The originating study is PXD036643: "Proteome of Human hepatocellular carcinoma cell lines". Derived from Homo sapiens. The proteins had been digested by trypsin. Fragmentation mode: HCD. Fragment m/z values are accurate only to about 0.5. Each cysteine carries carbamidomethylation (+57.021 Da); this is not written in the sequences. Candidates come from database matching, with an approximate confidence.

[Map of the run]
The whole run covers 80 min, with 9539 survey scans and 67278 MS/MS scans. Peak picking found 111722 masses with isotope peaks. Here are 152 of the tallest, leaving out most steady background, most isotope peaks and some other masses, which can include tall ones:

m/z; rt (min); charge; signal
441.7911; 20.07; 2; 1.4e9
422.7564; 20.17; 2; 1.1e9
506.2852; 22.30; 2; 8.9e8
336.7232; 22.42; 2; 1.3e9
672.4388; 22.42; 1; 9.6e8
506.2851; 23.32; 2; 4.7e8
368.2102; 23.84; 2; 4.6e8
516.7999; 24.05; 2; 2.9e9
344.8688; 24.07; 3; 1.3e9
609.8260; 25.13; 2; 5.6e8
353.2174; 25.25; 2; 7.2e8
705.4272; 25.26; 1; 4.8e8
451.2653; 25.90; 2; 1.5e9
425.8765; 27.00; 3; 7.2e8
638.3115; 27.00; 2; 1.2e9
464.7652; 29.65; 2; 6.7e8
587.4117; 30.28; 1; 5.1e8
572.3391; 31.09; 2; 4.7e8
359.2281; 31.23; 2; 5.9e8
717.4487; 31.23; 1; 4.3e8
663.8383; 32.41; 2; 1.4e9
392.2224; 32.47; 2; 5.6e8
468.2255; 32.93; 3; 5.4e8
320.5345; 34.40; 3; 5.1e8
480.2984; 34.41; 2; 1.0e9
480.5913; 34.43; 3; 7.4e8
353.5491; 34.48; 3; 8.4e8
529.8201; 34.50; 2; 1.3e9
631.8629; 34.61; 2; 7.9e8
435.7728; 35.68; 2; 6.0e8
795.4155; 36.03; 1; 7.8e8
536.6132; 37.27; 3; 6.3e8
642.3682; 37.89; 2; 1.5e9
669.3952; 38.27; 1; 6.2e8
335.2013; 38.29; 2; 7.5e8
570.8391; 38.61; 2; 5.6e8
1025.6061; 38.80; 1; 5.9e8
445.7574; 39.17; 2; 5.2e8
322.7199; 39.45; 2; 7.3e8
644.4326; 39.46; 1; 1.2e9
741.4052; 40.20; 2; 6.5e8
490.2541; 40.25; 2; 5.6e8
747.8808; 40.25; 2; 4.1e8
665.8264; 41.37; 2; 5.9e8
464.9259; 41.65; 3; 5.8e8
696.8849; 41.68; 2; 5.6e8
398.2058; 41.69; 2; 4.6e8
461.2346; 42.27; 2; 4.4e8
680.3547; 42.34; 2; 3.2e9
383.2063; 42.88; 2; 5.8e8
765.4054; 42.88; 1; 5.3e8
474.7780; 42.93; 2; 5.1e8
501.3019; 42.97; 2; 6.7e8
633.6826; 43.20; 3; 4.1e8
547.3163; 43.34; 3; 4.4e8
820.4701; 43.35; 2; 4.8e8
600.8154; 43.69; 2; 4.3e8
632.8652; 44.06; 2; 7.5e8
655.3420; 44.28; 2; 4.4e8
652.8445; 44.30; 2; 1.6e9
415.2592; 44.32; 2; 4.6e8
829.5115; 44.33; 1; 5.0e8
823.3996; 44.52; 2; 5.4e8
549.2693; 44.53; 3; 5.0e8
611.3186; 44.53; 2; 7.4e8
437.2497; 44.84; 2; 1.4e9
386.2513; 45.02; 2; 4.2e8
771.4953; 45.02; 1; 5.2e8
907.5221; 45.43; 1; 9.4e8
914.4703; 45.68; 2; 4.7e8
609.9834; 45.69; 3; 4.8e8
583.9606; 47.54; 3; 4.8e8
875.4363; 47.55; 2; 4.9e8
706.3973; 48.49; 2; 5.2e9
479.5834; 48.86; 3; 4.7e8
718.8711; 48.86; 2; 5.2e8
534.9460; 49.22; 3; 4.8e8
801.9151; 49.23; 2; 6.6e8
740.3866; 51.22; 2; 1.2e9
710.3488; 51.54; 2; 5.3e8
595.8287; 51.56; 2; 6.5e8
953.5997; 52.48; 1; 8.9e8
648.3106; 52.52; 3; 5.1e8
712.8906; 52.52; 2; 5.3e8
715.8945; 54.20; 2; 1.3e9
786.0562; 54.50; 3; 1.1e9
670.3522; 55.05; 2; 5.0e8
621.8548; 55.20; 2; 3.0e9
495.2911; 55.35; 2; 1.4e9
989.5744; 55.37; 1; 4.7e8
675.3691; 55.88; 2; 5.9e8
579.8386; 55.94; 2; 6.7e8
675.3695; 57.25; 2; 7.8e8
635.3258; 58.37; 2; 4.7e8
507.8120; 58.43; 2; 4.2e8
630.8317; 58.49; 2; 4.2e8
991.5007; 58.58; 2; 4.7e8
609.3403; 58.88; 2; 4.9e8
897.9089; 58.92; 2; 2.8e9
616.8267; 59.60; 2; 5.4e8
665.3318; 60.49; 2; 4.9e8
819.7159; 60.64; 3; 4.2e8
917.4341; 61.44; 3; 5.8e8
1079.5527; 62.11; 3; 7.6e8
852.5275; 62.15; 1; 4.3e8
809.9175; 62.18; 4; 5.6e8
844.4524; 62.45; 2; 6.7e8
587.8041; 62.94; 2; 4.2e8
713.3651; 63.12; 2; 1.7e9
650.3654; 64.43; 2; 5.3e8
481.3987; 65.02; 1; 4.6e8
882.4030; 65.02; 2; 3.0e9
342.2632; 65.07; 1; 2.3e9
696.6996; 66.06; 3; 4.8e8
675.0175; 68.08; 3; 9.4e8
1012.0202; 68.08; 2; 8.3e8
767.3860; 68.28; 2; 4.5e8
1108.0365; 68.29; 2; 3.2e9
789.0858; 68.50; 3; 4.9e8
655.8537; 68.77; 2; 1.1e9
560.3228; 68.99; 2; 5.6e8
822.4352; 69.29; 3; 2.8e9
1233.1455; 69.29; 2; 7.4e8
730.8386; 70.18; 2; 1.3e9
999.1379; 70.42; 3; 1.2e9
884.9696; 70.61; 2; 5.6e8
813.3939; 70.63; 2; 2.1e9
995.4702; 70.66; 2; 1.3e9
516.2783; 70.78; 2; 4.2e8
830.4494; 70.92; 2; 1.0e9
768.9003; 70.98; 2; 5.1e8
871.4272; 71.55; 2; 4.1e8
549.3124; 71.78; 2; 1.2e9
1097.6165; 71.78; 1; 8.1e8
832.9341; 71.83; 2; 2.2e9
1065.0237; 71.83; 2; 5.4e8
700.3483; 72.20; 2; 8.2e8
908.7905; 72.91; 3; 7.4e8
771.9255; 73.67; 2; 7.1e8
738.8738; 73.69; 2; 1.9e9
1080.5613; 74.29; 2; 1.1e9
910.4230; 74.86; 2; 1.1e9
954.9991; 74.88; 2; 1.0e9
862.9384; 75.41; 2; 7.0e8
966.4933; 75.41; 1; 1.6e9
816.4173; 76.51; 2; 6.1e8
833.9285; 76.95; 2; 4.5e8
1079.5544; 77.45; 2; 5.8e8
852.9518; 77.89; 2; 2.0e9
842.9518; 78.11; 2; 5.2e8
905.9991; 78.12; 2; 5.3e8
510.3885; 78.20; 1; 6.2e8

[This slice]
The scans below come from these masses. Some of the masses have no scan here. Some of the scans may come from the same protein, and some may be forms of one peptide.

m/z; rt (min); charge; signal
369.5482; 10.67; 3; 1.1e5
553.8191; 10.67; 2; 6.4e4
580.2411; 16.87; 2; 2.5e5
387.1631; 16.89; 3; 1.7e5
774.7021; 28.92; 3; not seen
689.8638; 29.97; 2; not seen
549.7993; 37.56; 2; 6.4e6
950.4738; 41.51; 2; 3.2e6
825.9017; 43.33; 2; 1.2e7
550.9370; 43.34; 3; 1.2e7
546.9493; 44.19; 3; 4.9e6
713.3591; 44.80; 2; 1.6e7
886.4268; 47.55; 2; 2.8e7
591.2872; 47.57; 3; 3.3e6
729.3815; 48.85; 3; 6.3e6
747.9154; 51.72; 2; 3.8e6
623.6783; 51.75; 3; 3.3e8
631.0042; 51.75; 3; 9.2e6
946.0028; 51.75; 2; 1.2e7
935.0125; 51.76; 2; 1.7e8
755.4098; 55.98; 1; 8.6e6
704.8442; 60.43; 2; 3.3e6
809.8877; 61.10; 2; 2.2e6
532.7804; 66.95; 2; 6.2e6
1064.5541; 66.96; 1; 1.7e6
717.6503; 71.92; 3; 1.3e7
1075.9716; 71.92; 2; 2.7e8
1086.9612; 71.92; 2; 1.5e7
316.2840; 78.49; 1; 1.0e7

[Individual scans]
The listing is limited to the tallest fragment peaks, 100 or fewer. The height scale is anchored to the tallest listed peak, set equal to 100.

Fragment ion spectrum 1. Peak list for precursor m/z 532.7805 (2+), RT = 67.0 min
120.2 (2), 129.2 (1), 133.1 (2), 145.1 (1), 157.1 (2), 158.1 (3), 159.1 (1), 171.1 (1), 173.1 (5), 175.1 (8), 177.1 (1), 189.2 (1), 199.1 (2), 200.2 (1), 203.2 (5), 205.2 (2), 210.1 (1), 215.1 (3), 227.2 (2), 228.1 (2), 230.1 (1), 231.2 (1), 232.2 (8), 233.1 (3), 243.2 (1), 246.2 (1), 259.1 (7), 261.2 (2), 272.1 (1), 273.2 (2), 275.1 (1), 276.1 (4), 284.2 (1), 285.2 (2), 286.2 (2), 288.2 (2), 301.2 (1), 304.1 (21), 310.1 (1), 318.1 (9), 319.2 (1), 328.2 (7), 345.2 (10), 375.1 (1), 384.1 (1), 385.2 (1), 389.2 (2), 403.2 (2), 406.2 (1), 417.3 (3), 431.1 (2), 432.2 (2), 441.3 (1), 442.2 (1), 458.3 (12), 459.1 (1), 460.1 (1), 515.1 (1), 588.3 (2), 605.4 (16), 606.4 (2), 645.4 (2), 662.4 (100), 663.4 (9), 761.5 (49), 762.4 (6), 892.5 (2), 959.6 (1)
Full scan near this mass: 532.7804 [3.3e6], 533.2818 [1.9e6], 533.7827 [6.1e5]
First choice: DGMVGFIIGR (confidence 99%)
Fragment annotation:
ion	m/z
y6	662.4
y7	761.5
b3	304.1
y5	605.4
y4	458.3
y3	345.2
y6 M+1	663.4
y2	232.2
y1	175.1
y3-NH3	328.2
y7 M+1	762.4
b2	173.1
a3	276.1
y2-NH3	215.1
y1-NH3	158.1
y8	892.5
y6-NH3	645.4
b4	403.2
y5 M+1	606.4
y4 M+1	459.1

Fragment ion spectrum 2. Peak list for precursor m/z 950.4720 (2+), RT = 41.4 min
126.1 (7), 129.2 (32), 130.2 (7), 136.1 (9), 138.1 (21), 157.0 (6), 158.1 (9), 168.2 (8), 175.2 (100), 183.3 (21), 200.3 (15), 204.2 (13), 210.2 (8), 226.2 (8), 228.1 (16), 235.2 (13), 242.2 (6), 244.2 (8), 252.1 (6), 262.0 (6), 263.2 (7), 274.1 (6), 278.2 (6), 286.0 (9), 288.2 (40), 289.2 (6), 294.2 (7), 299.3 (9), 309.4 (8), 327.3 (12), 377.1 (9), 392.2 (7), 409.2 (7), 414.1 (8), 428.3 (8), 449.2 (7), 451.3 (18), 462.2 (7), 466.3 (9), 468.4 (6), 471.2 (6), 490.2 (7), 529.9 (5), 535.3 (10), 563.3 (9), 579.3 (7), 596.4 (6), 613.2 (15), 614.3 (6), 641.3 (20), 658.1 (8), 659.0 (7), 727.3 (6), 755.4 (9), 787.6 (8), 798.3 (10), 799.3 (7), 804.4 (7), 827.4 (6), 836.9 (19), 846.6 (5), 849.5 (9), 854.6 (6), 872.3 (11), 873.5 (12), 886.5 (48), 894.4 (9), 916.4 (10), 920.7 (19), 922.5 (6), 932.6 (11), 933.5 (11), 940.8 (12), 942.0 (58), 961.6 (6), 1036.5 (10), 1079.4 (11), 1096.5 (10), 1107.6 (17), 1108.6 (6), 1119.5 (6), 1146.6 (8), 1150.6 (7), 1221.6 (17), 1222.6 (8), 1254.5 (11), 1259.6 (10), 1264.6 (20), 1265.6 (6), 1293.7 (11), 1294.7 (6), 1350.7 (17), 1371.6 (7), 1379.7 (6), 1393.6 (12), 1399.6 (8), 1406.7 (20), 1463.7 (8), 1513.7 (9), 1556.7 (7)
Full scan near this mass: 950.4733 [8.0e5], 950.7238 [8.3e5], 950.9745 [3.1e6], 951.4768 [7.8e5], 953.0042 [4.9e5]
First choice: KVVYENAYGQFIGPHR with a sodium ion in place of a proton (+21.982 Da); the site is not settled (confidence 90%)
Fragment annotation:
ion	m/z
y1	175.2
y15²⁺	886.5
b5	641.3
y14²⁺	836.9
b2	228.1
a2	200.3
b3	327.3
y12-NH3	1393.6
a11	1293.7
a7	798.3
y11	1259.6
imm. Y	136.1
y1-NH3	158.1
b6	755.4
y4	466.3
a3	299.3
b3-H2O	309.4
y13²⁺	787.6
a13	1463.7
b2-H2O	210.2
a10	1146.6
b4	490.2
y5	579.3
y3-NH3	392.2
y13-NH3	1556.7
a4	462.2
y4-NH3	449.2
y2-H2O	294.2
y3	409.2
a6	727.3
a8	961.6
y1-H2O	157.0

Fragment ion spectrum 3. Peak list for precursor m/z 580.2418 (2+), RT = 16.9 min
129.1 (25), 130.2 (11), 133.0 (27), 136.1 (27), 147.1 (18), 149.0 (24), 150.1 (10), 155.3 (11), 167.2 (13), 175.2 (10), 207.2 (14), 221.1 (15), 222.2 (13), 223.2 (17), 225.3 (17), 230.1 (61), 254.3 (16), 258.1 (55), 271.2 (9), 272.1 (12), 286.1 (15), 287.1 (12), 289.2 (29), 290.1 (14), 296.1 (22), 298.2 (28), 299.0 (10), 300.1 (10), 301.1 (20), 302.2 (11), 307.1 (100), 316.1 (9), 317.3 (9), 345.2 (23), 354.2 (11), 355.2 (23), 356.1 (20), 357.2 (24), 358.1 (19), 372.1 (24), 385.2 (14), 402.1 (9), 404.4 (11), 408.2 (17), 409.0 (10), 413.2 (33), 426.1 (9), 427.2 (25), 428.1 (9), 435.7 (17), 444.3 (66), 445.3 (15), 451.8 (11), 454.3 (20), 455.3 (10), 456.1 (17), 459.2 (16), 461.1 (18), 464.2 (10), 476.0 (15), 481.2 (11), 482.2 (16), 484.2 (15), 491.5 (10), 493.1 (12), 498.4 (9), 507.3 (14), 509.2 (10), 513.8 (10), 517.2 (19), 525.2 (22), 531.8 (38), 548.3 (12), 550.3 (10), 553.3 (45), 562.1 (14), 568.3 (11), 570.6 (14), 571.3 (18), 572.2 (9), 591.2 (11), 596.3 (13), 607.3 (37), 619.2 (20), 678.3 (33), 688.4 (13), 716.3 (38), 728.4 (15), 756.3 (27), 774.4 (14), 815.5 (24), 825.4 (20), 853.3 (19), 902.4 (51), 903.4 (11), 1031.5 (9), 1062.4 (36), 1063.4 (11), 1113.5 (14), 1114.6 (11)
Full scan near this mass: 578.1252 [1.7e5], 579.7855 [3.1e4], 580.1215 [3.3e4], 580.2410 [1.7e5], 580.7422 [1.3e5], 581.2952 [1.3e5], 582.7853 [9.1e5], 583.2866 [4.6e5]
First choice: PCSHAYHCK (confidence 99%)
Fragment annotation:
ion	m/z
y2	307.1
y3	444.3
a2	230.1
b2	258.1
y7	902.4
b5	553.3
b6	716.3
y8²⁺	531.8
y4	607.3
y8	1062.4
y5	678.3
y2-H2O	289.2
imm. Y	136.1
y1-H2O	129.1
y3-NH3 or b7²⁺	427.2
y6	815.5
b3	345.2
b7	853.3
parent-H2O²⁺	571.3
y1	147.1
b4	482.2
y3 M+1	445.3
y8 M+1	1063.4
y7 M+1	903.4
y7²⁺	451.8
b4-H2O	464.2

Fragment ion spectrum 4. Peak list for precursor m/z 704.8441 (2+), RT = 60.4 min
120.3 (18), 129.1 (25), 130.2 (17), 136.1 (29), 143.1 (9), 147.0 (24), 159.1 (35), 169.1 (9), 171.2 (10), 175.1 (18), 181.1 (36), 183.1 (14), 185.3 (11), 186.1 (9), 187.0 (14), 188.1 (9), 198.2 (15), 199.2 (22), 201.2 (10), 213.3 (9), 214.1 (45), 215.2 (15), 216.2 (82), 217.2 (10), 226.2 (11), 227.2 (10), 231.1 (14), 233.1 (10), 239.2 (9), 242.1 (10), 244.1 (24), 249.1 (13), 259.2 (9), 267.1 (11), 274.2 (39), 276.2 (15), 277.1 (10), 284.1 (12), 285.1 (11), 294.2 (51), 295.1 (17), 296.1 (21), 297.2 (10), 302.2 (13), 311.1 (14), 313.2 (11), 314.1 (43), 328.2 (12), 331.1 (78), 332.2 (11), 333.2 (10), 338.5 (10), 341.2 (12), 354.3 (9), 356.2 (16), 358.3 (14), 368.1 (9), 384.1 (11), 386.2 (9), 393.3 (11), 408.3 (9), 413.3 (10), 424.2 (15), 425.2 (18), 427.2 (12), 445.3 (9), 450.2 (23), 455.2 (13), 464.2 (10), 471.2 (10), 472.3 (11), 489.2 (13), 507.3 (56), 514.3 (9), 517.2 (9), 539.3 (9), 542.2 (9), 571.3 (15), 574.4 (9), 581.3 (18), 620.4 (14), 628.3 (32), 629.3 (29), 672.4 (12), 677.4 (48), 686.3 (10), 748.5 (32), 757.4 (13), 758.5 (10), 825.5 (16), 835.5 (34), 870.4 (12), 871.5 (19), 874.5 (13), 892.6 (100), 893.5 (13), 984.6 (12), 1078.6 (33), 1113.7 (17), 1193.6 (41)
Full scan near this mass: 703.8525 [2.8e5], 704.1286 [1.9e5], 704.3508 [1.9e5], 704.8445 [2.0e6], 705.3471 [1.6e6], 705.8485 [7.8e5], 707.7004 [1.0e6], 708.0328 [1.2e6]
First choice: SQDWGSAGLGGVFK (confidence 99%)
Fragment annotation:
ion	m/z
y10	892.6
b2	216.2
b3	331.1
y5	507.3
y2	294.2
y7	677.4
b3-NH3	314.1
y12	1193.6
imm. W	159.1
y9	835.5
y11	1078.6
y8	748.5
y1-H2O	129.1
y1	147.0
y4	450.2
b2-H2O	198.2
y2-H2O	276.2
y6	620.4
a4 or y5-H2O	489.2
y10 M+1	893.5
b3-H2O	313.2
y3	393.3
b4	517.2

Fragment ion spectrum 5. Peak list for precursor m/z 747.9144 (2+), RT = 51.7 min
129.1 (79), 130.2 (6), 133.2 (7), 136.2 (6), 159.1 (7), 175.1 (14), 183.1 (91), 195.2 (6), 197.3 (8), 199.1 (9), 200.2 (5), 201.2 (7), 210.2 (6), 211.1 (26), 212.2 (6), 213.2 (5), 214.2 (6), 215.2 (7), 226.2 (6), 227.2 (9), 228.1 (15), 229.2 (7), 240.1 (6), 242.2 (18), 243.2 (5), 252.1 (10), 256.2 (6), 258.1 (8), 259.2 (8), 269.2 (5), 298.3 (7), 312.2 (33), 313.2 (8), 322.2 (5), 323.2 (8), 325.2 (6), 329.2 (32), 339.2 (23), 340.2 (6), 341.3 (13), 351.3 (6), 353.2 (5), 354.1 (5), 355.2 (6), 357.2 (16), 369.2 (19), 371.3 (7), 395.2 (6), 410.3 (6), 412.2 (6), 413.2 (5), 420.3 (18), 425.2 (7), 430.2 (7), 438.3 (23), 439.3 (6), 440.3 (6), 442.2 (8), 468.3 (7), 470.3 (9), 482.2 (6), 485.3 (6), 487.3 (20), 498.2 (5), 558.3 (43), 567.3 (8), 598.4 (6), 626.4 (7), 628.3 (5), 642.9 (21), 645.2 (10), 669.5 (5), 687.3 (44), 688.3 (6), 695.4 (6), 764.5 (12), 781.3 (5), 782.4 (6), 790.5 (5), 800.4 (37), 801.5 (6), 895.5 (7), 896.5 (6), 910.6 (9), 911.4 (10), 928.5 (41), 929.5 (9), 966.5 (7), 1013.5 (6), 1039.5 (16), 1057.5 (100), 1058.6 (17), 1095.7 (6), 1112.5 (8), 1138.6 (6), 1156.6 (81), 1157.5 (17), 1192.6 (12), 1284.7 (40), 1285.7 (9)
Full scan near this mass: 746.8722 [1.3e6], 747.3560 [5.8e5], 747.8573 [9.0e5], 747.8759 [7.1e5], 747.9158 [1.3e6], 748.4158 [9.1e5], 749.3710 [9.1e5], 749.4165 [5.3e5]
First choice: PIKVEQIEAGTPGR (confidence 99%)
Fragment annotation:
ion	m/z
y10	1057.5
a2	183.1
y11	1156.6
y7	687.3
y6	558.3
y9	928.5
y12	1284.7
y8	800.4
y3-NH3	312.2
y3	329.2
b2	211.1
b3	339.2
b4	438.3
y12²⁺	642.9
y5	487.3
b4-H2O	420.3
y10 M+1	1058.6
y11 M+1	1157.5
y10-H2O	1039.5
y1	175.1
y9-NH3	911.4
y9-H2O	910.6
y9 M+1	929.5
y12 M+1	1285.7
b5	567.3
y4	430.2
y2-NH3	215.2
a4	410.3
y8-H2O	782.4
b4 M+1	439.3
y7 M+1	688.3
b6	695.4
y8 M+1	801.5
y4-H2O	412.2
b3-NH3	322.2
b7-H2O	790.5

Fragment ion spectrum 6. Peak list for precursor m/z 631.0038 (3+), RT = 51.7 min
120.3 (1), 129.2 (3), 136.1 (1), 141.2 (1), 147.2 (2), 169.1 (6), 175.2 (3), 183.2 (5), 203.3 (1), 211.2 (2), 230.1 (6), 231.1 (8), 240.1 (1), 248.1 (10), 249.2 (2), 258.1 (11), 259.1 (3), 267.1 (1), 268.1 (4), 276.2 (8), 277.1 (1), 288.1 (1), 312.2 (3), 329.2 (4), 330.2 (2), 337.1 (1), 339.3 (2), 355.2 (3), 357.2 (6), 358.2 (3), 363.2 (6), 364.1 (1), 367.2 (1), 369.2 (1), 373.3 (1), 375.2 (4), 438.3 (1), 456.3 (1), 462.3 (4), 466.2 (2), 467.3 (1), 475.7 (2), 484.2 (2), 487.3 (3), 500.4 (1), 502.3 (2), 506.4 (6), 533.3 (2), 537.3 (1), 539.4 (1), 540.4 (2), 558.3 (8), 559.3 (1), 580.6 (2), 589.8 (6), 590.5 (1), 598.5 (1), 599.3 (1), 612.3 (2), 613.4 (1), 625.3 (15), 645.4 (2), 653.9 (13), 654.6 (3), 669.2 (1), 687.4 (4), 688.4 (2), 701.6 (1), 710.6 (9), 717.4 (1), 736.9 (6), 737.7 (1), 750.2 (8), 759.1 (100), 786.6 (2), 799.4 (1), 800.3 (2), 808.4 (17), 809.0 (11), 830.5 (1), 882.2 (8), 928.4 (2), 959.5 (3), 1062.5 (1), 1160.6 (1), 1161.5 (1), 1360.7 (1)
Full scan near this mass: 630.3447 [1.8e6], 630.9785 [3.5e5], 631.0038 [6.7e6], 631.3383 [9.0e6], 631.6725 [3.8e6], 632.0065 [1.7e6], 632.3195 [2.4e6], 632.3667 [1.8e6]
Relative to scan 5, this peptide measures about 396.18 Da heavier. The two peak together, so the shorter may have broken off the longer in the ion source. Recurring here: that scan's y1, y3, y5, y6 and y7.
First choice: QFVPIKVEQIEAGTPGR with a sodium ion in place of a proton (+21.982 Da); the site is not settled (confidence 90%)
Fragment annotation:
ion	m/z
y14²⁺	759.1
y15²⁺	808.4
parent-H2O³⁺	625.3
y12²⁺	653.9
b2-H2O	258.1
a2	248.1
y13²⁺	710.6
y14-H2O²⁺ or y14-NH3²⁺	750.2
b2	276.2
y16²⁺	882.2
y6	558.3
y11²⁺	589.8
y14³⁺	506.4
y7	687.4
b3	375.2
y3	329.2
y1	175.2
y5	487.3
y3-NH3	312.2
y7 M+1	688.4
y6 M+1	559.3

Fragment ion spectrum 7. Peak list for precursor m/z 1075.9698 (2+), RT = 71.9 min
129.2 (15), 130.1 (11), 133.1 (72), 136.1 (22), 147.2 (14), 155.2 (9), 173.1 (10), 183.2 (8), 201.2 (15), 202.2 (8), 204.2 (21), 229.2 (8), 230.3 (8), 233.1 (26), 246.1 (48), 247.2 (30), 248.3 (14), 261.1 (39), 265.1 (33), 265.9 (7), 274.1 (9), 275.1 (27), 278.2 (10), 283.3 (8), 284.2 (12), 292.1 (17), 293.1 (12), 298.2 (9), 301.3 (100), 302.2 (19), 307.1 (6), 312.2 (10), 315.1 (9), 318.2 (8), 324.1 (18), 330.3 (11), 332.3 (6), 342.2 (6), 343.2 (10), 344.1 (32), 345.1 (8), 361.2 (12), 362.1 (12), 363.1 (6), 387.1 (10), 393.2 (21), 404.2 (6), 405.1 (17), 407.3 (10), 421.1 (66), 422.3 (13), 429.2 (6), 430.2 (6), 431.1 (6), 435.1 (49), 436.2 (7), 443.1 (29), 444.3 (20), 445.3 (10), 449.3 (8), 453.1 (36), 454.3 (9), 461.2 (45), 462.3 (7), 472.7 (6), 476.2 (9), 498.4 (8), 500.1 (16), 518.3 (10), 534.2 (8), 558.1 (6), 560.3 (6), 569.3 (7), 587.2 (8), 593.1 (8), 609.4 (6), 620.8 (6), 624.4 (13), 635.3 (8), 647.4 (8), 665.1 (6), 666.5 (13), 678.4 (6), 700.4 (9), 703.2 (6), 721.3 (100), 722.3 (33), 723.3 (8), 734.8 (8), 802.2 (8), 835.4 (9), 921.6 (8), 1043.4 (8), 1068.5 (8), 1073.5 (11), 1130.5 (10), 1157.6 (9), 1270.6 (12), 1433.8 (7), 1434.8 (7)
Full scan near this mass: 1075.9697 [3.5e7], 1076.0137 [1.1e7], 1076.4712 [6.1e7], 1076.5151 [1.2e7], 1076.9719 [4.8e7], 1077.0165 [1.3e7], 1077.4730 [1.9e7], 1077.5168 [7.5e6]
First choice: EYCISSDDLFSLPYCPGK (confidence 99%)
Fragment annotation:
ion	m/z
y6	721.3
y3	301.3
b3-H2O	435.1
y4	461.2
b3	453.1
a2	265.1
y6 M+1	722.3
y4-H2O	443.1
b2-H2O	275.1
imm. Y	136.1
y2	204.2
y1	147.2
y5	624.4
y3-NH3	284.2
b2	293.1
b3 M+1	454.3
y9	1068.5
b5-H2O	635.3
y4 M+1	462.3
b3-H2O M+1	436.2

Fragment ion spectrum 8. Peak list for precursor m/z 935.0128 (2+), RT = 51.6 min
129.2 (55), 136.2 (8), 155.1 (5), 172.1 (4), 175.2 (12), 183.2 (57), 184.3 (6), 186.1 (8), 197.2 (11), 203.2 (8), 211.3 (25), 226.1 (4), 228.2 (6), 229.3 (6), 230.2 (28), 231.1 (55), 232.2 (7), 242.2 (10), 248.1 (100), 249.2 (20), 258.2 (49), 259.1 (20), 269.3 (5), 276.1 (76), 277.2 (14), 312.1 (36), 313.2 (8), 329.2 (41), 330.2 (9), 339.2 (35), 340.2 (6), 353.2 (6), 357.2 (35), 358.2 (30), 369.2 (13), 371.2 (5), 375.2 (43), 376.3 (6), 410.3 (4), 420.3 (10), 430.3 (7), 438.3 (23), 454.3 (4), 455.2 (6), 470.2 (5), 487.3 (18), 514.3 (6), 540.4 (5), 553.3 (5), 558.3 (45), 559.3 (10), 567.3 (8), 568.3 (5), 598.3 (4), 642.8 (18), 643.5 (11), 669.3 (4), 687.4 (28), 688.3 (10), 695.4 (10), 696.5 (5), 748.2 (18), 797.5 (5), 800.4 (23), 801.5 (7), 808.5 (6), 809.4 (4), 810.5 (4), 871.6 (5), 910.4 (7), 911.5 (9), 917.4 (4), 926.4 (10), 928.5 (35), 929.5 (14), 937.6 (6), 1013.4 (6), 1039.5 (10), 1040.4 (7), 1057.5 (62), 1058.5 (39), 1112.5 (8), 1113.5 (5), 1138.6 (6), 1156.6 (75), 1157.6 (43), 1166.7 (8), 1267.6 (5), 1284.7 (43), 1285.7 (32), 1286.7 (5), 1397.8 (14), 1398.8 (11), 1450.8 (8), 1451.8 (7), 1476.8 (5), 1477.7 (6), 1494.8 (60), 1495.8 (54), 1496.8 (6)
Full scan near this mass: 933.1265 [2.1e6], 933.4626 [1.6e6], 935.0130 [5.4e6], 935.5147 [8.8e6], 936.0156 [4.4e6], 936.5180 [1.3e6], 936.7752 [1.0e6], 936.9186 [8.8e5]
Against scan 6, this peptide measures about 21.98 Da lighter. Shared peaks include scan 6's b2, b3, y1, y3, y5, y6 and y7. Shifted by that mass, divided by the ion's charge: scan 6's y12²⁺ to 642.8, y14²⁺ to 748.2, y15²⁺ to 797.5.
First choice: QFVPIKVEQIEAGTPGR (confidence 99%)
Fragment annotation:
ion	m/z
a2	248.1
b2	276.1
y11	1156.6
y10	1057.5
y14	1494.8
y14 M+1	1495.8
b2-H2O	258.2
y6	558.3
y11 M+1	1157.6
b3	375.2
y12	1284.7
y3	329.2
y10 M+1	1058.5
y3-NH3	312.1
b3-H2O	357.2
y9	928.5
y12 M+1	1285.7
y7	687.4
y8	800.4
y12²⁺	642.8
y14²⁺	748.2
y5	487.3
y13	1397.8
y9 M+1	929.5
y1	175.2
y13 M+1	1398.8
b6-H2O	695.4
y10-H2O	1039.5
y6 M+1	559.3
y7 M+1	688.3
y9-NH3	911.5
b5-H2O	567.3
y8 M+1	801.5
y4	430.3
y9-H2O	910.4
b4-NH3	455.2
b3 M+1	376.3
y14-NH3	1477.7
y11-H2O	1138.6
y6-H2O	540.4
y12-NH3	1267.6
y15²⁺	797.5
y14-H2O	1476.8
y5-NH3	470.2
b4-H2O	454.3
y7-H2O	669.3

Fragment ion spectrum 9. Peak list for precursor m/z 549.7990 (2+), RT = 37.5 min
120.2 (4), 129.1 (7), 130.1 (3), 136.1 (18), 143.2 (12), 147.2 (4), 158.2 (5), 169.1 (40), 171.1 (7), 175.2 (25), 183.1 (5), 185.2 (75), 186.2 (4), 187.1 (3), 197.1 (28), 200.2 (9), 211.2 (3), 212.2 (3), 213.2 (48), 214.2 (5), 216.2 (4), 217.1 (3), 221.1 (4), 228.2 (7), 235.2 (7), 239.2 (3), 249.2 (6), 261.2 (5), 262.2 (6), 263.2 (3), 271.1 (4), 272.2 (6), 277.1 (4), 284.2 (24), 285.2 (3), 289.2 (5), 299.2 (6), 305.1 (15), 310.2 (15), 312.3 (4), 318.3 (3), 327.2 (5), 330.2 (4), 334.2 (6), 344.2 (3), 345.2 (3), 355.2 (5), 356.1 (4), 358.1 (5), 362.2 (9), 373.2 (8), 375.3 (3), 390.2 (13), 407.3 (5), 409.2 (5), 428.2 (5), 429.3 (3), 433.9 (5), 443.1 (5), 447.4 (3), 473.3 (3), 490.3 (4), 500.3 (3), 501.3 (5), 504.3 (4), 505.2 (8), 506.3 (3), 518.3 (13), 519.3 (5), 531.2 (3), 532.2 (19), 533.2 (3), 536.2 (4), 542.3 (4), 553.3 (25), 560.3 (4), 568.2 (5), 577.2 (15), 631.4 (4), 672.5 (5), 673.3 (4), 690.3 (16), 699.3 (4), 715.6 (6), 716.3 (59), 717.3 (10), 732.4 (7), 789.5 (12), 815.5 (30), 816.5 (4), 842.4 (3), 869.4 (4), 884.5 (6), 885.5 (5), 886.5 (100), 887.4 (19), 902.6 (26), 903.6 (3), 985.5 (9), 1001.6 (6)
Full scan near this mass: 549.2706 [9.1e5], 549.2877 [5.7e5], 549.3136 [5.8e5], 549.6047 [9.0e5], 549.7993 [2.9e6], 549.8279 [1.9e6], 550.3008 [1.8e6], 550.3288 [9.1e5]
First choice: LVAVYYTNR (confidence 99%)
Fragment annotation:
ion	m/z
y7	886.5
a2	185.2
y5	716.3
b2	213.2
y6	815.5
y1	175.2
y4	553.3
b3	284.2
y7 M+1	887.4
imm. Y	136.1
y3	390.2
y5 M+1	717.3
y8	985.5
y3-NH3	373.2
y2-NH3	272.2
y2	289.2
y4-NH3	536.2
y6 M+1	816.5
y5-NH3	699.3
y2-H2O	271.1

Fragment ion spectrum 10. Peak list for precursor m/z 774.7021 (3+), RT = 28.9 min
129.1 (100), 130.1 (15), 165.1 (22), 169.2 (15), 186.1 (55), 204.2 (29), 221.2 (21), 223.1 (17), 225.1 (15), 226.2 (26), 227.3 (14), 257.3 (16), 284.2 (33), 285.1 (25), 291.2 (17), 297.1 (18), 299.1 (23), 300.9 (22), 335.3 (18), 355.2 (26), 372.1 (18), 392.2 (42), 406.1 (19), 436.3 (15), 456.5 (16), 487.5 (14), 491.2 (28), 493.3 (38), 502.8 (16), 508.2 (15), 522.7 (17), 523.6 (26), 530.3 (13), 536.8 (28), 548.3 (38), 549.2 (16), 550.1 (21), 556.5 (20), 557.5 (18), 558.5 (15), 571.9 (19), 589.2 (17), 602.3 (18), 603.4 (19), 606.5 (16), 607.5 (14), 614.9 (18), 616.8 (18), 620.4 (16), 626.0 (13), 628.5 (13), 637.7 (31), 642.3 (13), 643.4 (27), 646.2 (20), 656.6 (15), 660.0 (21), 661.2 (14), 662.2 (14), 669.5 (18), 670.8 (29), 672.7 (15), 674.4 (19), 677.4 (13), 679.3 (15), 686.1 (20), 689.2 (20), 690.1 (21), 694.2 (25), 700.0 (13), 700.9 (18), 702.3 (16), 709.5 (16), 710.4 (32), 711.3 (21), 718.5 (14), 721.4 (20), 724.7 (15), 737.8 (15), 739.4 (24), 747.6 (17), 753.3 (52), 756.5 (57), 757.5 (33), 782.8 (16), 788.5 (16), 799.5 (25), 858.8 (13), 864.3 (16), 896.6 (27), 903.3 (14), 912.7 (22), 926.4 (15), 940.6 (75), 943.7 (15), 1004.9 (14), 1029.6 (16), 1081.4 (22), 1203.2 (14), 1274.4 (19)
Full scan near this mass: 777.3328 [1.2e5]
First choice: GAEGKPPGHSSHVLCMAISSDGK (confidence 99%)
Fragment annotation:
ion	m/z
b2	129.1
y18²⁺	940.6
y2-H2O	186.1
y5	493.3
y2	204.2
y10	1081.4
b12²⁺	571.9
y4	406.1
y6	606.5
y7	677.4

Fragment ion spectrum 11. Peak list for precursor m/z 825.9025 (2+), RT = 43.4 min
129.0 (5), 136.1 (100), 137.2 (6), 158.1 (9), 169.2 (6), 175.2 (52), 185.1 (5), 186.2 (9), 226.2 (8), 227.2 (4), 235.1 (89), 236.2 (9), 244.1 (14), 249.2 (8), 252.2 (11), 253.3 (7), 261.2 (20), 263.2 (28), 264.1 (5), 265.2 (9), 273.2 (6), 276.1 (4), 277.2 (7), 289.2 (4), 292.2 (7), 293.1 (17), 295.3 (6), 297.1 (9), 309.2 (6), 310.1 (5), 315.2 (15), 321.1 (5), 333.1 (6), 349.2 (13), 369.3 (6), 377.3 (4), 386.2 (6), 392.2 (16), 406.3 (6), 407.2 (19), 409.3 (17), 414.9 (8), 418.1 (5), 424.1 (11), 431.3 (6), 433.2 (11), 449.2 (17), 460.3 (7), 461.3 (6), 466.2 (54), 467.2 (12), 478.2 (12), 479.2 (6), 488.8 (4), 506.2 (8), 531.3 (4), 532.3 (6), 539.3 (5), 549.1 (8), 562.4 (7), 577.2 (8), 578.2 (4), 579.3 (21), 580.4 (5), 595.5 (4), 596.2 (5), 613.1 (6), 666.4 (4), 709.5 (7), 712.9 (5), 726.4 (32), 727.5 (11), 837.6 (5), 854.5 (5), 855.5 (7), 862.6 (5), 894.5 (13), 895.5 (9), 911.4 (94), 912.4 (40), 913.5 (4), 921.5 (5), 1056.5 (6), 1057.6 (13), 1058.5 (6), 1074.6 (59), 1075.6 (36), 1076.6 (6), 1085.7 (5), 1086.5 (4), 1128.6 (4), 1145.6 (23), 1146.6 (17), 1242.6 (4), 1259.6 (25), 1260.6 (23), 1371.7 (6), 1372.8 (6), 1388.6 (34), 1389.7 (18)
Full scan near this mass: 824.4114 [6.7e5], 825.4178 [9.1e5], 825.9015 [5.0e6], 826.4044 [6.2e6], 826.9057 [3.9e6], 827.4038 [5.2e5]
Against scan 2, this peptide measures about 249.14 Da lighter. The peaks in common include that scan's y1, y3, y4, y5 and y11. Moved by the same mass: that scan's b5 to 392.2 (b3 here), b6 to 506.2 (b4 here).
First choice: VYENAYGQFIGPHR (confidence 99%)
Fragment annotation:
ion	m/z
imm. Y	136.1
y8	911.4
a2	235.1
y9	1074.6
y4	466.2
y1	175.2
y8 M+1	912.4
y9 M+1	1075.6
y12	1388.6
y6	726.4
b2	263.2
y11	1259.6
y10	1145.6
y11 M+1	1260.6
y5	579.3
y12 M+1	1389.7
y4-NH3	449.2
y10 M+1	1146.6
y3	409.3
b3	392.2
y9-NH3	1057.6
y8-NH3	894.5
a4	478.2
y4 M+1	467.2
y6 M+1	727.5
y1-NH3	158.1
y8-NH3 M+1	895.5
b5	577.2
b4	506.2
y5-NH3	562.4
y6-NH3	709.5
y9-NH3 M+1	1058.5
y12-NH3	1371.7
y12-NH3 M+1	1372.8
y7	854.5
y5 M+1	580.4
y10-NH3	1128.6

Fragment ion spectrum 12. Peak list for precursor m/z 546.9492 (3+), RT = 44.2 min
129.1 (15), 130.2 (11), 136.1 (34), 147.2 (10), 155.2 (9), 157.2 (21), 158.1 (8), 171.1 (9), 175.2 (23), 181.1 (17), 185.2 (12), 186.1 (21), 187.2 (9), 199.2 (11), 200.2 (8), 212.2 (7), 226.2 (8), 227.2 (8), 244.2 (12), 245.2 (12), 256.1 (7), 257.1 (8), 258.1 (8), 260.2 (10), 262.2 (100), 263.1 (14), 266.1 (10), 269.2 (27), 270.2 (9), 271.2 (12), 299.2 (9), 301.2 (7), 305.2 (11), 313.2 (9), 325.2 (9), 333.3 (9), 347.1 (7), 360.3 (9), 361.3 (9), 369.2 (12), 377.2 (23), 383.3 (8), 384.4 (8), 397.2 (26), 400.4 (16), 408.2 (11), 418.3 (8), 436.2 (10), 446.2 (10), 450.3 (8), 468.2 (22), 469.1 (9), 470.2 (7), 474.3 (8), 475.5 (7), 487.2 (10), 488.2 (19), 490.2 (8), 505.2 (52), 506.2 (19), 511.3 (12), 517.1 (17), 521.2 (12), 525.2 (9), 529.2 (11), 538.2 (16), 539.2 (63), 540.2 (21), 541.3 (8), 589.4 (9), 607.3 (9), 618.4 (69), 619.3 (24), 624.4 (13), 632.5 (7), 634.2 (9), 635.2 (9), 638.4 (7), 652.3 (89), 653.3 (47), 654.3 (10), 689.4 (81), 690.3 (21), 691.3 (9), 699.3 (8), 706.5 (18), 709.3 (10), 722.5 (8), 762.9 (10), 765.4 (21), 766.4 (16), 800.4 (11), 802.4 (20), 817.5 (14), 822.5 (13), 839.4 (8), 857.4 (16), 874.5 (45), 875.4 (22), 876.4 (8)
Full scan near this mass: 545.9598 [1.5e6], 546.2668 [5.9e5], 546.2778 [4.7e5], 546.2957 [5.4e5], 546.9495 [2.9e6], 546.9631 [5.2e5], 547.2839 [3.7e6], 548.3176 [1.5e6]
First choice: MHQAALLGQALQDSR (confidence 99%)
Fragment annotation:
ion	m/z
y2	262.2
b6	652.3
y6	689.4
y5	618.4
b5	539.2
y4	505.2
b6 M+1	653.3
y8	874.5
b2	269.2
b3	397.2
y5 M+1	619.3
y1	175.2
y3	377.2
y8 M+1	875.4
b4	468.2
y6 M+1	690.3
b5 M+1	540.2
b7	765.4
y4 M+1	506.2
y4-NH3	488.2
y7	817.5
b8	822.5
a3	369.2
b5-H2O	521.2
b3²⁺	199.2
y4-H2O	487.2
b7²⁺	383.3
b4-H2O	450.3

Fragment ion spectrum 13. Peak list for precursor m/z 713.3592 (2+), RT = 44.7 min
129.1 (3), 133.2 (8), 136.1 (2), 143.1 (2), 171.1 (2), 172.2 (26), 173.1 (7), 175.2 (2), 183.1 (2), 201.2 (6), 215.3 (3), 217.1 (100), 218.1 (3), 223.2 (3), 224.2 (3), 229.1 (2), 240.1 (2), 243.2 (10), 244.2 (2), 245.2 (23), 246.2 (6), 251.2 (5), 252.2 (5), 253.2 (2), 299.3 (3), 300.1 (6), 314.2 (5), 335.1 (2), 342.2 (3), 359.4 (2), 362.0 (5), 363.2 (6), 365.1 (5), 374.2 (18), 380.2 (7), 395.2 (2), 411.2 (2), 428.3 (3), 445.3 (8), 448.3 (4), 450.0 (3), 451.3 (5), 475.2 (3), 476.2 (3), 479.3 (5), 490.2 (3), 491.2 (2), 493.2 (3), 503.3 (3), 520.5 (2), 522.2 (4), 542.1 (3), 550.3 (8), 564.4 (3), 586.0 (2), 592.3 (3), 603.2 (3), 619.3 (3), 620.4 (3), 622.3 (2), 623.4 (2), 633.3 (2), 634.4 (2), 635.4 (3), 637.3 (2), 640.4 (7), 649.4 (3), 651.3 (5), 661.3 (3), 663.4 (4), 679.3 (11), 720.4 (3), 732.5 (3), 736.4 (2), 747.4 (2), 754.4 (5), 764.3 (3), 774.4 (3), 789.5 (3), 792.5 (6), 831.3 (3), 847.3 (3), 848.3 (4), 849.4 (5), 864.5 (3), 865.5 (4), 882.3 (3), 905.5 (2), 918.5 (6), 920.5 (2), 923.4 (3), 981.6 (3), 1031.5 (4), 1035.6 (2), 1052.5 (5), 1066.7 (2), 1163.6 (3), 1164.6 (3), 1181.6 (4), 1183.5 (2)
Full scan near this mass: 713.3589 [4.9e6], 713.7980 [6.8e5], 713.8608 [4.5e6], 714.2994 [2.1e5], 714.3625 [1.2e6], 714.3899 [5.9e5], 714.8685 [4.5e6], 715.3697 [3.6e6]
First choice: MIEAVQNHIGSLN (confidence 99%)
Fragment annotation:
ion	m/z
a2	217.1
b2	245.2
b3	374.2
y5-H2O²⁺	243.2
y1	133.2
b4	445.3
y6	640.4
y2	246.2
y7	754.4
y8-NH3	865.5
y11	1181.6
y5	503.3
y9	981.6
y8-H2O	864.5
b8	923.4
b8-H2O	905.5
y2-NH3	229.1
y10-NH3	1035.6

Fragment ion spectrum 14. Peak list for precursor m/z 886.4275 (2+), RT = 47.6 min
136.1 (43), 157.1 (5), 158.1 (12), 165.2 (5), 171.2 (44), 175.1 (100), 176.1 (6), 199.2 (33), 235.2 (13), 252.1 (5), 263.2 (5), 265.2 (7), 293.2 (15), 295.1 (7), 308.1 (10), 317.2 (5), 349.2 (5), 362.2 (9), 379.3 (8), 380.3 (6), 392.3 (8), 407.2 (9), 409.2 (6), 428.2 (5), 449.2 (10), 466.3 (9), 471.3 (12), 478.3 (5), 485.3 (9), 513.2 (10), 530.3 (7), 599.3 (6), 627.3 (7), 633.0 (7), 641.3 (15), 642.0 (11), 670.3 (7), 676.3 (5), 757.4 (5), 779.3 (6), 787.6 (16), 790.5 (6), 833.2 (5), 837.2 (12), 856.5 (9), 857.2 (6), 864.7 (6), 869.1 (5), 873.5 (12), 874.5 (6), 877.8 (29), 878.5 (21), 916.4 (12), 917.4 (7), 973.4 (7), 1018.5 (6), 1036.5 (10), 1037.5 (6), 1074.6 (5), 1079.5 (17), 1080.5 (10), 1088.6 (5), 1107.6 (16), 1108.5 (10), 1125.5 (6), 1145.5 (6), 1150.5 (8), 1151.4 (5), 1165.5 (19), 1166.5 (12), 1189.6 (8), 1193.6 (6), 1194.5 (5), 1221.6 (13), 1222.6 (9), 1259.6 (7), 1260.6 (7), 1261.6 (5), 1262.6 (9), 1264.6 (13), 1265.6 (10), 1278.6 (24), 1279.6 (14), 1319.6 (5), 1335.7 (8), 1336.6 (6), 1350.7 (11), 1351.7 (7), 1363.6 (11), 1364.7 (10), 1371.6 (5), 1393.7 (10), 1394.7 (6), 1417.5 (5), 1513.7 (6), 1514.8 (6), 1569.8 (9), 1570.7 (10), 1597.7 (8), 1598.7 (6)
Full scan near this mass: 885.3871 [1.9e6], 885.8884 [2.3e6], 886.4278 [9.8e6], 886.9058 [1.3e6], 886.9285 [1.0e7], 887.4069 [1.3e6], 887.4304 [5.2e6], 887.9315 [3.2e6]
Relative to scan 2, this peptide measures about 128.09 Da lighter. The peaks in common include scan 2's y1, y3, y4, y11, y13²⁺ and y14²⁺. Moved by the same mass: that scan's b3 to 199.2 (b2 here), b4 to 362.2 (b3 here), b5 to 513.2 (b4 here), b6 to 627.3 (b5 here).
First choice: VVYENAYGQFIGPHR plus a sodium ion in place of a proton (+21.982 Da), site not determined (confidence 90%)
Fragment annotation:
ion	m/z
y1	175.1
a2	171.2
imm. Y	136.1
b2	199.2
a11	1278.6
y13²⁺	787.6
y1-NH3	158.1
y14²⁺	837.2
b12	1363.6
y12-NH3	1393.7
b12 M+1	1364.7
b4	513.2
y4-NH3	449.2
a14	1569.8
a4	485.3
b3	362.2
y4	466.3
y3-NH3	392.3
a12	1335.7
b14	1597.7
a6	670.3
y2-NH3	295.1
b5	627.3
y11	1259.6
y11 M+1	1260.6
y10	1145.5
b14 M+1	1598.7
b10	1193.6
y3	409.2
a5	599.3
y12-NH3 M+1	1394.7
a9	1018.5
b10 M+1	1194.5
y1-H2O	157.1
y9	1074.6

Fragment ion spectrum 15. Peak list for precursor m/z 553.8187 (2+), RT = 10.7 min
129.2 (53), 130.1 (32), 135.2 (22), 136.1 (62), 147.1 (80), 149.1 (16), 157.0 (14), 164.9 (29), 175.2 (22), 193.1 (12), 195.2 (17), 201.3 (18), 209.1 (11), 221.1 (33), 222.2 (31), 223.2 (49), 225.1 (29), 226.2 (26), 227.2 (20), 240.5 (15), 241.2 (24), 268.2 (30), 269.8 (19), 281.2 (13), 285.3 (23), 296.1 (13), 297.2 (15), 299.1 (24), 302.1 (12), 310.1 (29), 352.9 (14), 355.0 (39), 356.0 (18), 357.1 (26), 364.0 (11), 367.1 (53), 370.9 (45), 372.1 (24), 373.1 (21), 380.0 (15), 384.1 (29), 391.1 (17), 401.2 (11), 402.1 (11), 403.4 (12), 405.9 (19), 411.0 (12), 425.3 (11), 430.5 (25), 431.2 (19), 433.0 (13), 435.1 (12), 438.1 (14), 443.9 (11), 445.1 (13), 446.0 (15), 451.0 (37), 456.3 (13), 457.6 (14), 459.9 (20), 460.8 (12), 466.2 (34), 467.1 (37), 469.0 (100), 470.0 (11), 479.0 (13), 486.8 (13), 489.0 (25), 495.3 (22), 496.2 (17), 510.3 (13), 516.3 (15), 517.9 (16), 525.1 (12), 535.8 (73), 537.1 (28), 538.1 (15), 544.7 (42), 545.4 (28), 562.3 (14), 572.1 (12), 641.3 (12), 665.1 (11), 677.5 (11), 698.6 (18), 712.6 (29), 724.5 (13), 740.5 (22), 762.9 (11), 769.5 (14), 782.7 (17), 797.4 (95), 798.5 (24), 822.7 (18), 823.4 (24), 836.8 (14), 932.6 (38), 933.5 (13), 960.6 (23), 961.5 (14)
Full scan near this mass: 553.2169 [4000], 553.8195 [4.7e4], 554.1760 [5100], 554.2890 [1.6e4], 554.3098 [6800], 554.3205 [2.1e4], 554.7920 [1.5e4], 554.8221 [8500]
First choice: KRPTSAVGYK (confidence 99%)
Fragment annotation:
ion	m/z
b8	797.4
y1	147.1
imm. Y	136.1
y3	367.1
b7²⁺	370.9
parent-H2O²⁺	544.7
y4	466.2
b2-NH3	268.2
y2	310.1
b8 M+1	798.5
b9	960.6
b6	641.3

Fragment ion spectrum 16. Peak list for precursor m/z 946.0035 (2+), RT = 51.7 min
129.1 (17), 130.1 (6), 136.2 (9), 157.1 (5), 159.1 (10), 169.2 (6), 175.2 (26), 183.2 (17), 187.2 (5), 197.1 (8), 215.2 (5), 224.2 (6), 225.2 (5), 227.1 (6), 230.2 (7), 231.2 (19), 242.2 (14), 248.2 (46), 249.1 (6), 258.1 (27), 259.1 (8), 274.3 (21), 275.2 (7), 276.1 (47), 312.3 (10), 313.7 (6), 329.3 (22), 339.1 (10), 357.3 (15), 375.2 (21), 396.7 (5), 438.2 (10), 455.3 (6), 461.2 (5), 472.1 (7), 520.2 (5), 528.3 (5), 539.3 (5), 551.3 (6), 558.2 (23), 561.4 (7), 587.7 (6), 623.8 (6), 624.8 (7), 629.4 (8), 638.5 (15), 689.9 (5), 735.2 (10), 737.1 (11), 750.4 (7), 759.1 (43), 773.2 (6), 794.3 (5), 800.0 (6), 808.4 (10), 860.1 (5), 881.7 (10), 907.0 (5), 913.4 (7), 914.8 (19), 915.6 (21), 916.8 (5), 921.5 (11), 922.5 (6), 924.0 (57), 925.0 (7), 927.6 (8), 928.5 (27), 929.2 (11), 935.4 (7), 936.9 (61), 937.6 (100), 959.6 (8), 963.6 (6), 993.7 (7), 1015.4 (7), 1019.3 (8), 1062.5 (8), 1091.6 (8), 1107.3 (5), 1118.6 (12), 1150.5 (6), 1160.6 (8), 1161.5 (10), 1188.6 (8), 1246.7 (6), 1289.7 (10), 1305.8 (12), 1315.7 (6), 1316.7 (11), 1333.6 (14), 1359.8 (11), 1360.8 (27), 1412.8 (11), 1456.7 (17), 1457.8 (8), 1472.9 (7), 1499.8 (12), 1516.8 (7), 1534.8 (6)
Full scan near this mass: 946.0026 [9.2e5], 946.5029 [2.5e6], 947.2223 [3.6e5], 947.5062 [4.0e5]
The same neutral mass as scan 6, in a different charge state and at about the same time. Recurring here: that scan's b2, b3, y1, y3, y6, y14²⁺ and y15²⁺.
First choice: QFVPIKVEQIEAGTPGR and a sodium ion in place of a proton (+21.982 Da), position not fixed by the fragments (confidence 90%)
Fragment annotation:
ion	m/z
parent-H2O²⁺	936.9
b2	276.1
a2	248.2
y14²⁺	759.1
y9	928.5
b2-H2O	258.1
y1	175.2
y6	558.2
y3	329.3
b3	375.2
b11	1333.6
y14-NH3	1499.8
b11-NH3	1316.7
y15²⁺	808.4
y11-NH3	1161.5
y12-NH3	1289.7
y10-NH3	1062.5
y11-H2O	1160.6
b9	1091.6
y14	1516.8
b8	963.6
b11-H2O	1315.7
a14	1534.8
b4-NH3	455.3
y1-H2O	157.1

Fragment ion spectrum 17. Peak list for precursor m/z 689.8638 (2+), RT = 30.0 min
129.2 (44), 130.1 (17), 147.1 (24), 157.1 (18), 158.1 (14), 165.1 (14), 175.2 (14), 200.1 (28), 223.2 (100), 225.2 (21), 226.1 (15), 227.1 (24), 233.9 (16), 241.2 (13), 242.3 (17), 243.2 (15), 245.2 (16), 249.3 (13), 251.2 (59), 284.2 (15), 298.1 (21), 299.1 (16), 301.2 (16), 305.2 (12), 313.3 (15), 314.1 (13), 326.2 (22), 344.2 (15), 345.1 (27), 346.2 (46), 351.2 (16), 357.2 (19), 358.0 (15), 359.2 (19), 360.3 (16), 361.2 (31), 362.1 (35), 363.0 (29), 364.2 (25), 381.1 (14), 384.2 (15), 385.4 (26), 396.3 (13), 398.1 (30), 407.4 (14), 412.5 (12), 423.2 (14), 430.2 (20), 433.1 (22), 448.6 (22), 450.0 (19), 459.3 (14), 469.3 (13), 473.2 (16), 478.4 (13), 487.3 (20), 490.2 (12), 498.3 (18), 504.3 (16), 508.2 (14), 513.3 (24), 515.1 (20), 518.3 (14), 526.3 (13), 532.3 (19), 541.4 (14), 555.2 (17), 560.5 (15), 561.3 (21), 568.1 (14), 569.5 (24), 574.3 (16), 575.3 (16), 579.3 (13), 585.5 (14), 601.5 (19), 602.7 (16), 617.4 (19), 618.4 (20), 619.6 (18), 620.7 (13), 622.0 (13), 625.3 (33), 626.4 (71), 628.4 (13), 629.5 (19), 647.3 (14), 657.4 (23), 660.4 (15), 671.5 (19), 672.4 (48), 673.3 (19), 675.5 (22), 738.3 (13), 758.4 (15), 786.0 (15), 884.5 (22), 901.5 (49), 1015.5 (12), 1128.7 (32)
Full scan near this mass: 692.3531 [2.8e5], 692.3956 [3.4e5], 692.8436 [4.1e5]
First choice: HLLNPWNDNKK (confidence 99%)
Fragment annotation:
ion	m/z
a2	223.2
b2	251.2
y7	901.5
b3-H2O	346.2
y1-H2O	129.2
y9	1128.7
b3	364.2
y1	147.1
y5	618.4
y4	504.3
b4	478.4
y8	1015.5

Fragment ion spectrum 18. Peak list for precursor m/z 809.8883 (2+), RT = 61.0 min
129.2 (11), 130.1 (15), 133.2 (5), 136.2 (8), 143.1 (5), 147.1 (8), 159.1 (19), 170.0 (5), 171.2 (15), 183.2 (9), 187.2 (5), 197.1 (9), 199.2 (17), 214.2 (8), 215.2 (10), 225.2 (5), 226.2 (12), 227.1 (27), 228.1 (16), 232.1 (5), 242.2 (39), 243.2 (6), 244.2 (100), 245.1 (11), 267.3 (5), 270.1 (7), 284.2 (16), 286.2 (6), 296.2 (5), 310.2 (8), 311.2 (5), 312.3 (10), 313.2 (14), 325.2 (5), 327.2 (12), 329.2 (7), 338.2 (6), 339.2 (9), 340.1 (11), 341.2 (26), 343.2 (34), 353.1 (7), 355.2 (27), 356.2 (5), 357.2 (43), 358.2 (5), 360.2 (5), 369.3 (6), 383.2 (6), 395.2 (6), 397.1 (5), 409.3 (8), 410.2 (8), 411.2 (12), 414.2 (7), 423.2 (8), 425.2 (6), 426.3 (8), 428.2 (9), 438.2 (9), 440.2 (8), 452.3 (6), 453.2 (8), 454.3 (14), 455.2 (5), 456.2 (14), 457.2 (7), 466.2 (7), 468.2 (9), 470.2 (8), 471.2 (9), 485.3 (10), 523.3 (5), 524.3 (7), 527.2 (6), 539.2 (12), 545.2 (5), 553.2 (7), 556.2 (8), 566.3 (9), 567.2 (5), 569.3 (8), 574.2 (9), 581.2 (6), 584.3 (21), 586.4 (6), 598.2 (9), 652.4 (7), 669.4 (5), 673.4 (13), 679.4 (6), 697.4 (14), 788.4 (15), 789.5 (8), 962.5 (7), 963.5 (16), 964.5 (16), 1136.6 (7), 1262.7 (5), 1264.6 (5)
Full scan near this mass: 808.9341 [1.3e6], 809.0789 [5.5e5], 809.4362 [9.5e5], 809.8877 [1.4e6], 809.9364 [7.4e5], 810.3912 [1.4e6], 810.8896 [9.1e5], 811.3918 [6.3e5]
First choice: WGLGGTCVN[Deamidated]VGCIPK (confidence 95%)
Fragment annotation:
ion	m/z
y2	244.2
b3 or y3	357.2
y2-NH3 or b2-NH3	227.1
y7	788.4
y1-NH3	130.1
y6	673.4
y2-H2O or b2-H2O	226.2
y3-NH3 or b3-NH3	340.1
y1-H2O	129.2
y5	574.2
b3-H2O	339.2
b5	471.2
y5-H2O	556.2
y1	147.1
b5-H2O	453.2
y7 M+1	789.5
b4	414.2
y9²⁺	524.3
a3	329.2

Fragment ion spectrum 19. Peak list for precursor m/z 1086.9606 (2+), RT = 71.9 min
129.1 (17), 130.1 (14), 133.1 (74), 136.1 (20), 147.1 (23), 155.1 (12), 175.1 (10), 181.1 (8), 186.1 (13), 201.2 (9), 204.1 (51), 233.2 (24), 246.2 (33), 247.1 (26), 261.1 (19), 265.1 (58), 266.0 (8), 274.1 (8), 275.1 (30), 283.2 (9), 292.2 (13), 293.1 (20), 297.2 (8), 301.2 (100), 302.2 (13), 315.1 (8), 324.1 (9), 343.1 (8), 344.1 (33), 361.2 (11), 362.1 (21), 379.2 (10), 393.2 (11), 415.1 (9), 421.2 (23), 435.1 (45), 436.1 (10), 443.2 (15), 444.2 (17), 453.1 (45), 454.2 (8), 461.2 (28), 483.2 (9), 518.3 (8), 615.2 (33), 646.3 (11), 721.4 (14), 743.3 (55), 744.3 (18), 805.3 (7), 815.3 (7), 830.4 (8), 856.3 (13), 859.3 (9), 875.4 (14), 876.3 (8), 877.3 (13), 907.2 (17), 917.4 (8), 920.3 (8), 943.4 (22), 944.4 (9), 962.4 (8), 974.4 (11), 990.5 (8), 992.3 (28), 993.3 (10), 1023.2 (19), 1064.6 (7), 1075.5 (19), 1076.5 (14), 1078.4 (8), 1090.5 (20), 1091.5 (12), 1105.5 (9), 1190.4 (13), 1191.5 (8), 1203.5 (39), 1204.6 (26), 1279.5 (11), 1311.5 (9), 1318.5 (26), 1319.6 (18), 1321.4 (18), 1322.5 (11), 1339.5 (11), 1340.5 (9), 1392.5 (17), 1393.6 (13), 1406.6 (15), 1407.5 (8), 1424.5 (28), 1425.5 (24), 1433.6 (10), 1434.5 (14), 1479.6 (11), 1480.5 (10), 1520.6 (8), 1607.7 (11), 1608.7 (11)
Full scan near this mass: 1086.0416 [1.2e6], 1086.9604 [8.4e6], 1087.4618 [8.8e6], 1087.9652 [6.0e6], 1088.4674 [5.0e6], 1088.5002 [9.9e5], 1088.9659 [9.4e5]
First choice: unassigned

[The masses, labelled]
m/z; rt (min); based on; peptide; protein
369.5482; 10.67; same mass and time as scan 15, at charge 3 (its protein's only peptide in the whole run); KRPTSAVGYK; KIF3C (rests on one peptide)
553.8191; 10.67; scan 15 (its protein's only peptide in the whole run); KRPTSAVGYK; KIF3C (rests on one peptide)
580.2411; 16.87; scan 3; PCSHAYHCK; RNF13
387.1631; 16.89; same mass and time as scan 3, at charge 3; PCSHAYHCK; RNF13
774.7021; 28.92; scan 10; GAEGKPPGHSSHVLCMAISSDGK; RRP9
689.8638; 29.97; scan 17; HLLNPWNDNKK; YTHDC2
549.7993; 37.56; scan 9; LVAVYYTNR; STUB1
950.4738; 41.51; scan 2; KVVYENAYGQFIGPHR + a sodium ion in place of a proton (+21.982 Da) (site open); TXNRD1
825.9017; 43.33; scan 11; VYENAYGQFIGPHR; TXNRD1
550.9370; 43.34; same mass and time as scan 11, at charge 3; VYENAYGQFIGPHR; TXNRD1
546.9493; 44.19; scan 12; MHQAALLGQALQDSR; TXNRD1
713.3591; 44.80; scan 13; MIEAVQNHIGSLN; TXNRD1
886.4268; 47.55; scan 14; VVYENAYGQFIGPHR plus a sodium ion in place of a proton (+21.982 Da), site not determined; TXNRD1
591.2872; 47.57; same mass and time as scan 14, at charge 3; VVYENAYGQFIGPHR and a sodium ion in place of a proton (+21.982 Da), position not fixed by the fragments; TXNRD1
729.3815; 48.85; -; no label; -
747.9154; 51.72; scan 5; PIKVEQIEAGTPGR; TXNRD1
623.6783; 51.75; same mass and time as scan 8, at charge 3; QFVPIKVEQIEAGTPGR; TXNRD1
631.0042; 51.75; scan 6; QFVPIKVEQIEAGTPGR plus a sodium ion in place of a proton (+21.982 Da), site not determined; TXNRD1
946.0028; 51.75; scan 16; QFVPIKVEQIEAGTPGR + a sodium ion in place of a proton (+21.982 Da) (site open); TXNRD1
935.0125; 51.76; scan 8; QFVPIKVEQIEAGTPGR; TXNRD1
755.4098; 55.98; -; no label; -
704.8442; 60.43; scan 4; SQDWGSAGLGGVFK; YTHDC2
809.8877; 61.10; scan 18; WGLGGTCVN[Deamidated]VGCIPK; TXNRD1 (or a close relative)
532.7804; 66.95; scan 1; DGMVGFIIGR; FUBP1
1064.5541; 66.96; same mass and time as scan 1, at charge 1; DGMVGFIIGR; FUBP1
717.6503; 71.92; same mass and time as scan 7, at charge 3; EYCISSDDLFSLPYCPGK; TXNRD1
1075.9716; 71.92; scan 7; EYCISSDDLFSLPYCPGK; TXNRD1
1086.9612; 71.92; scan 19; no label; -
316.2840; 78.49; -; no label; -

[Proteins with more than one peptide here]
- Scans 2, 5, 6, 7, 8, 11, 12, 13, 14, 16 and 18: 9 peptides of Thioredoxin reductase 1, cytoplasmic (TXNRD1, Q16881). These scans cover residues 203-217, 220-234, 251-263, 274-289, 325-342 and 400-416 of its 649 residues. 1 of the peptides could also come from a close relative.
- Scans 4 and 17: 2 peptides of 3'-5' RNA helicase YTHDC2 (YTHDC2, Q9H6S0). These scans cover residues 1357-1370 and 1386-1396 of its 1430 residues.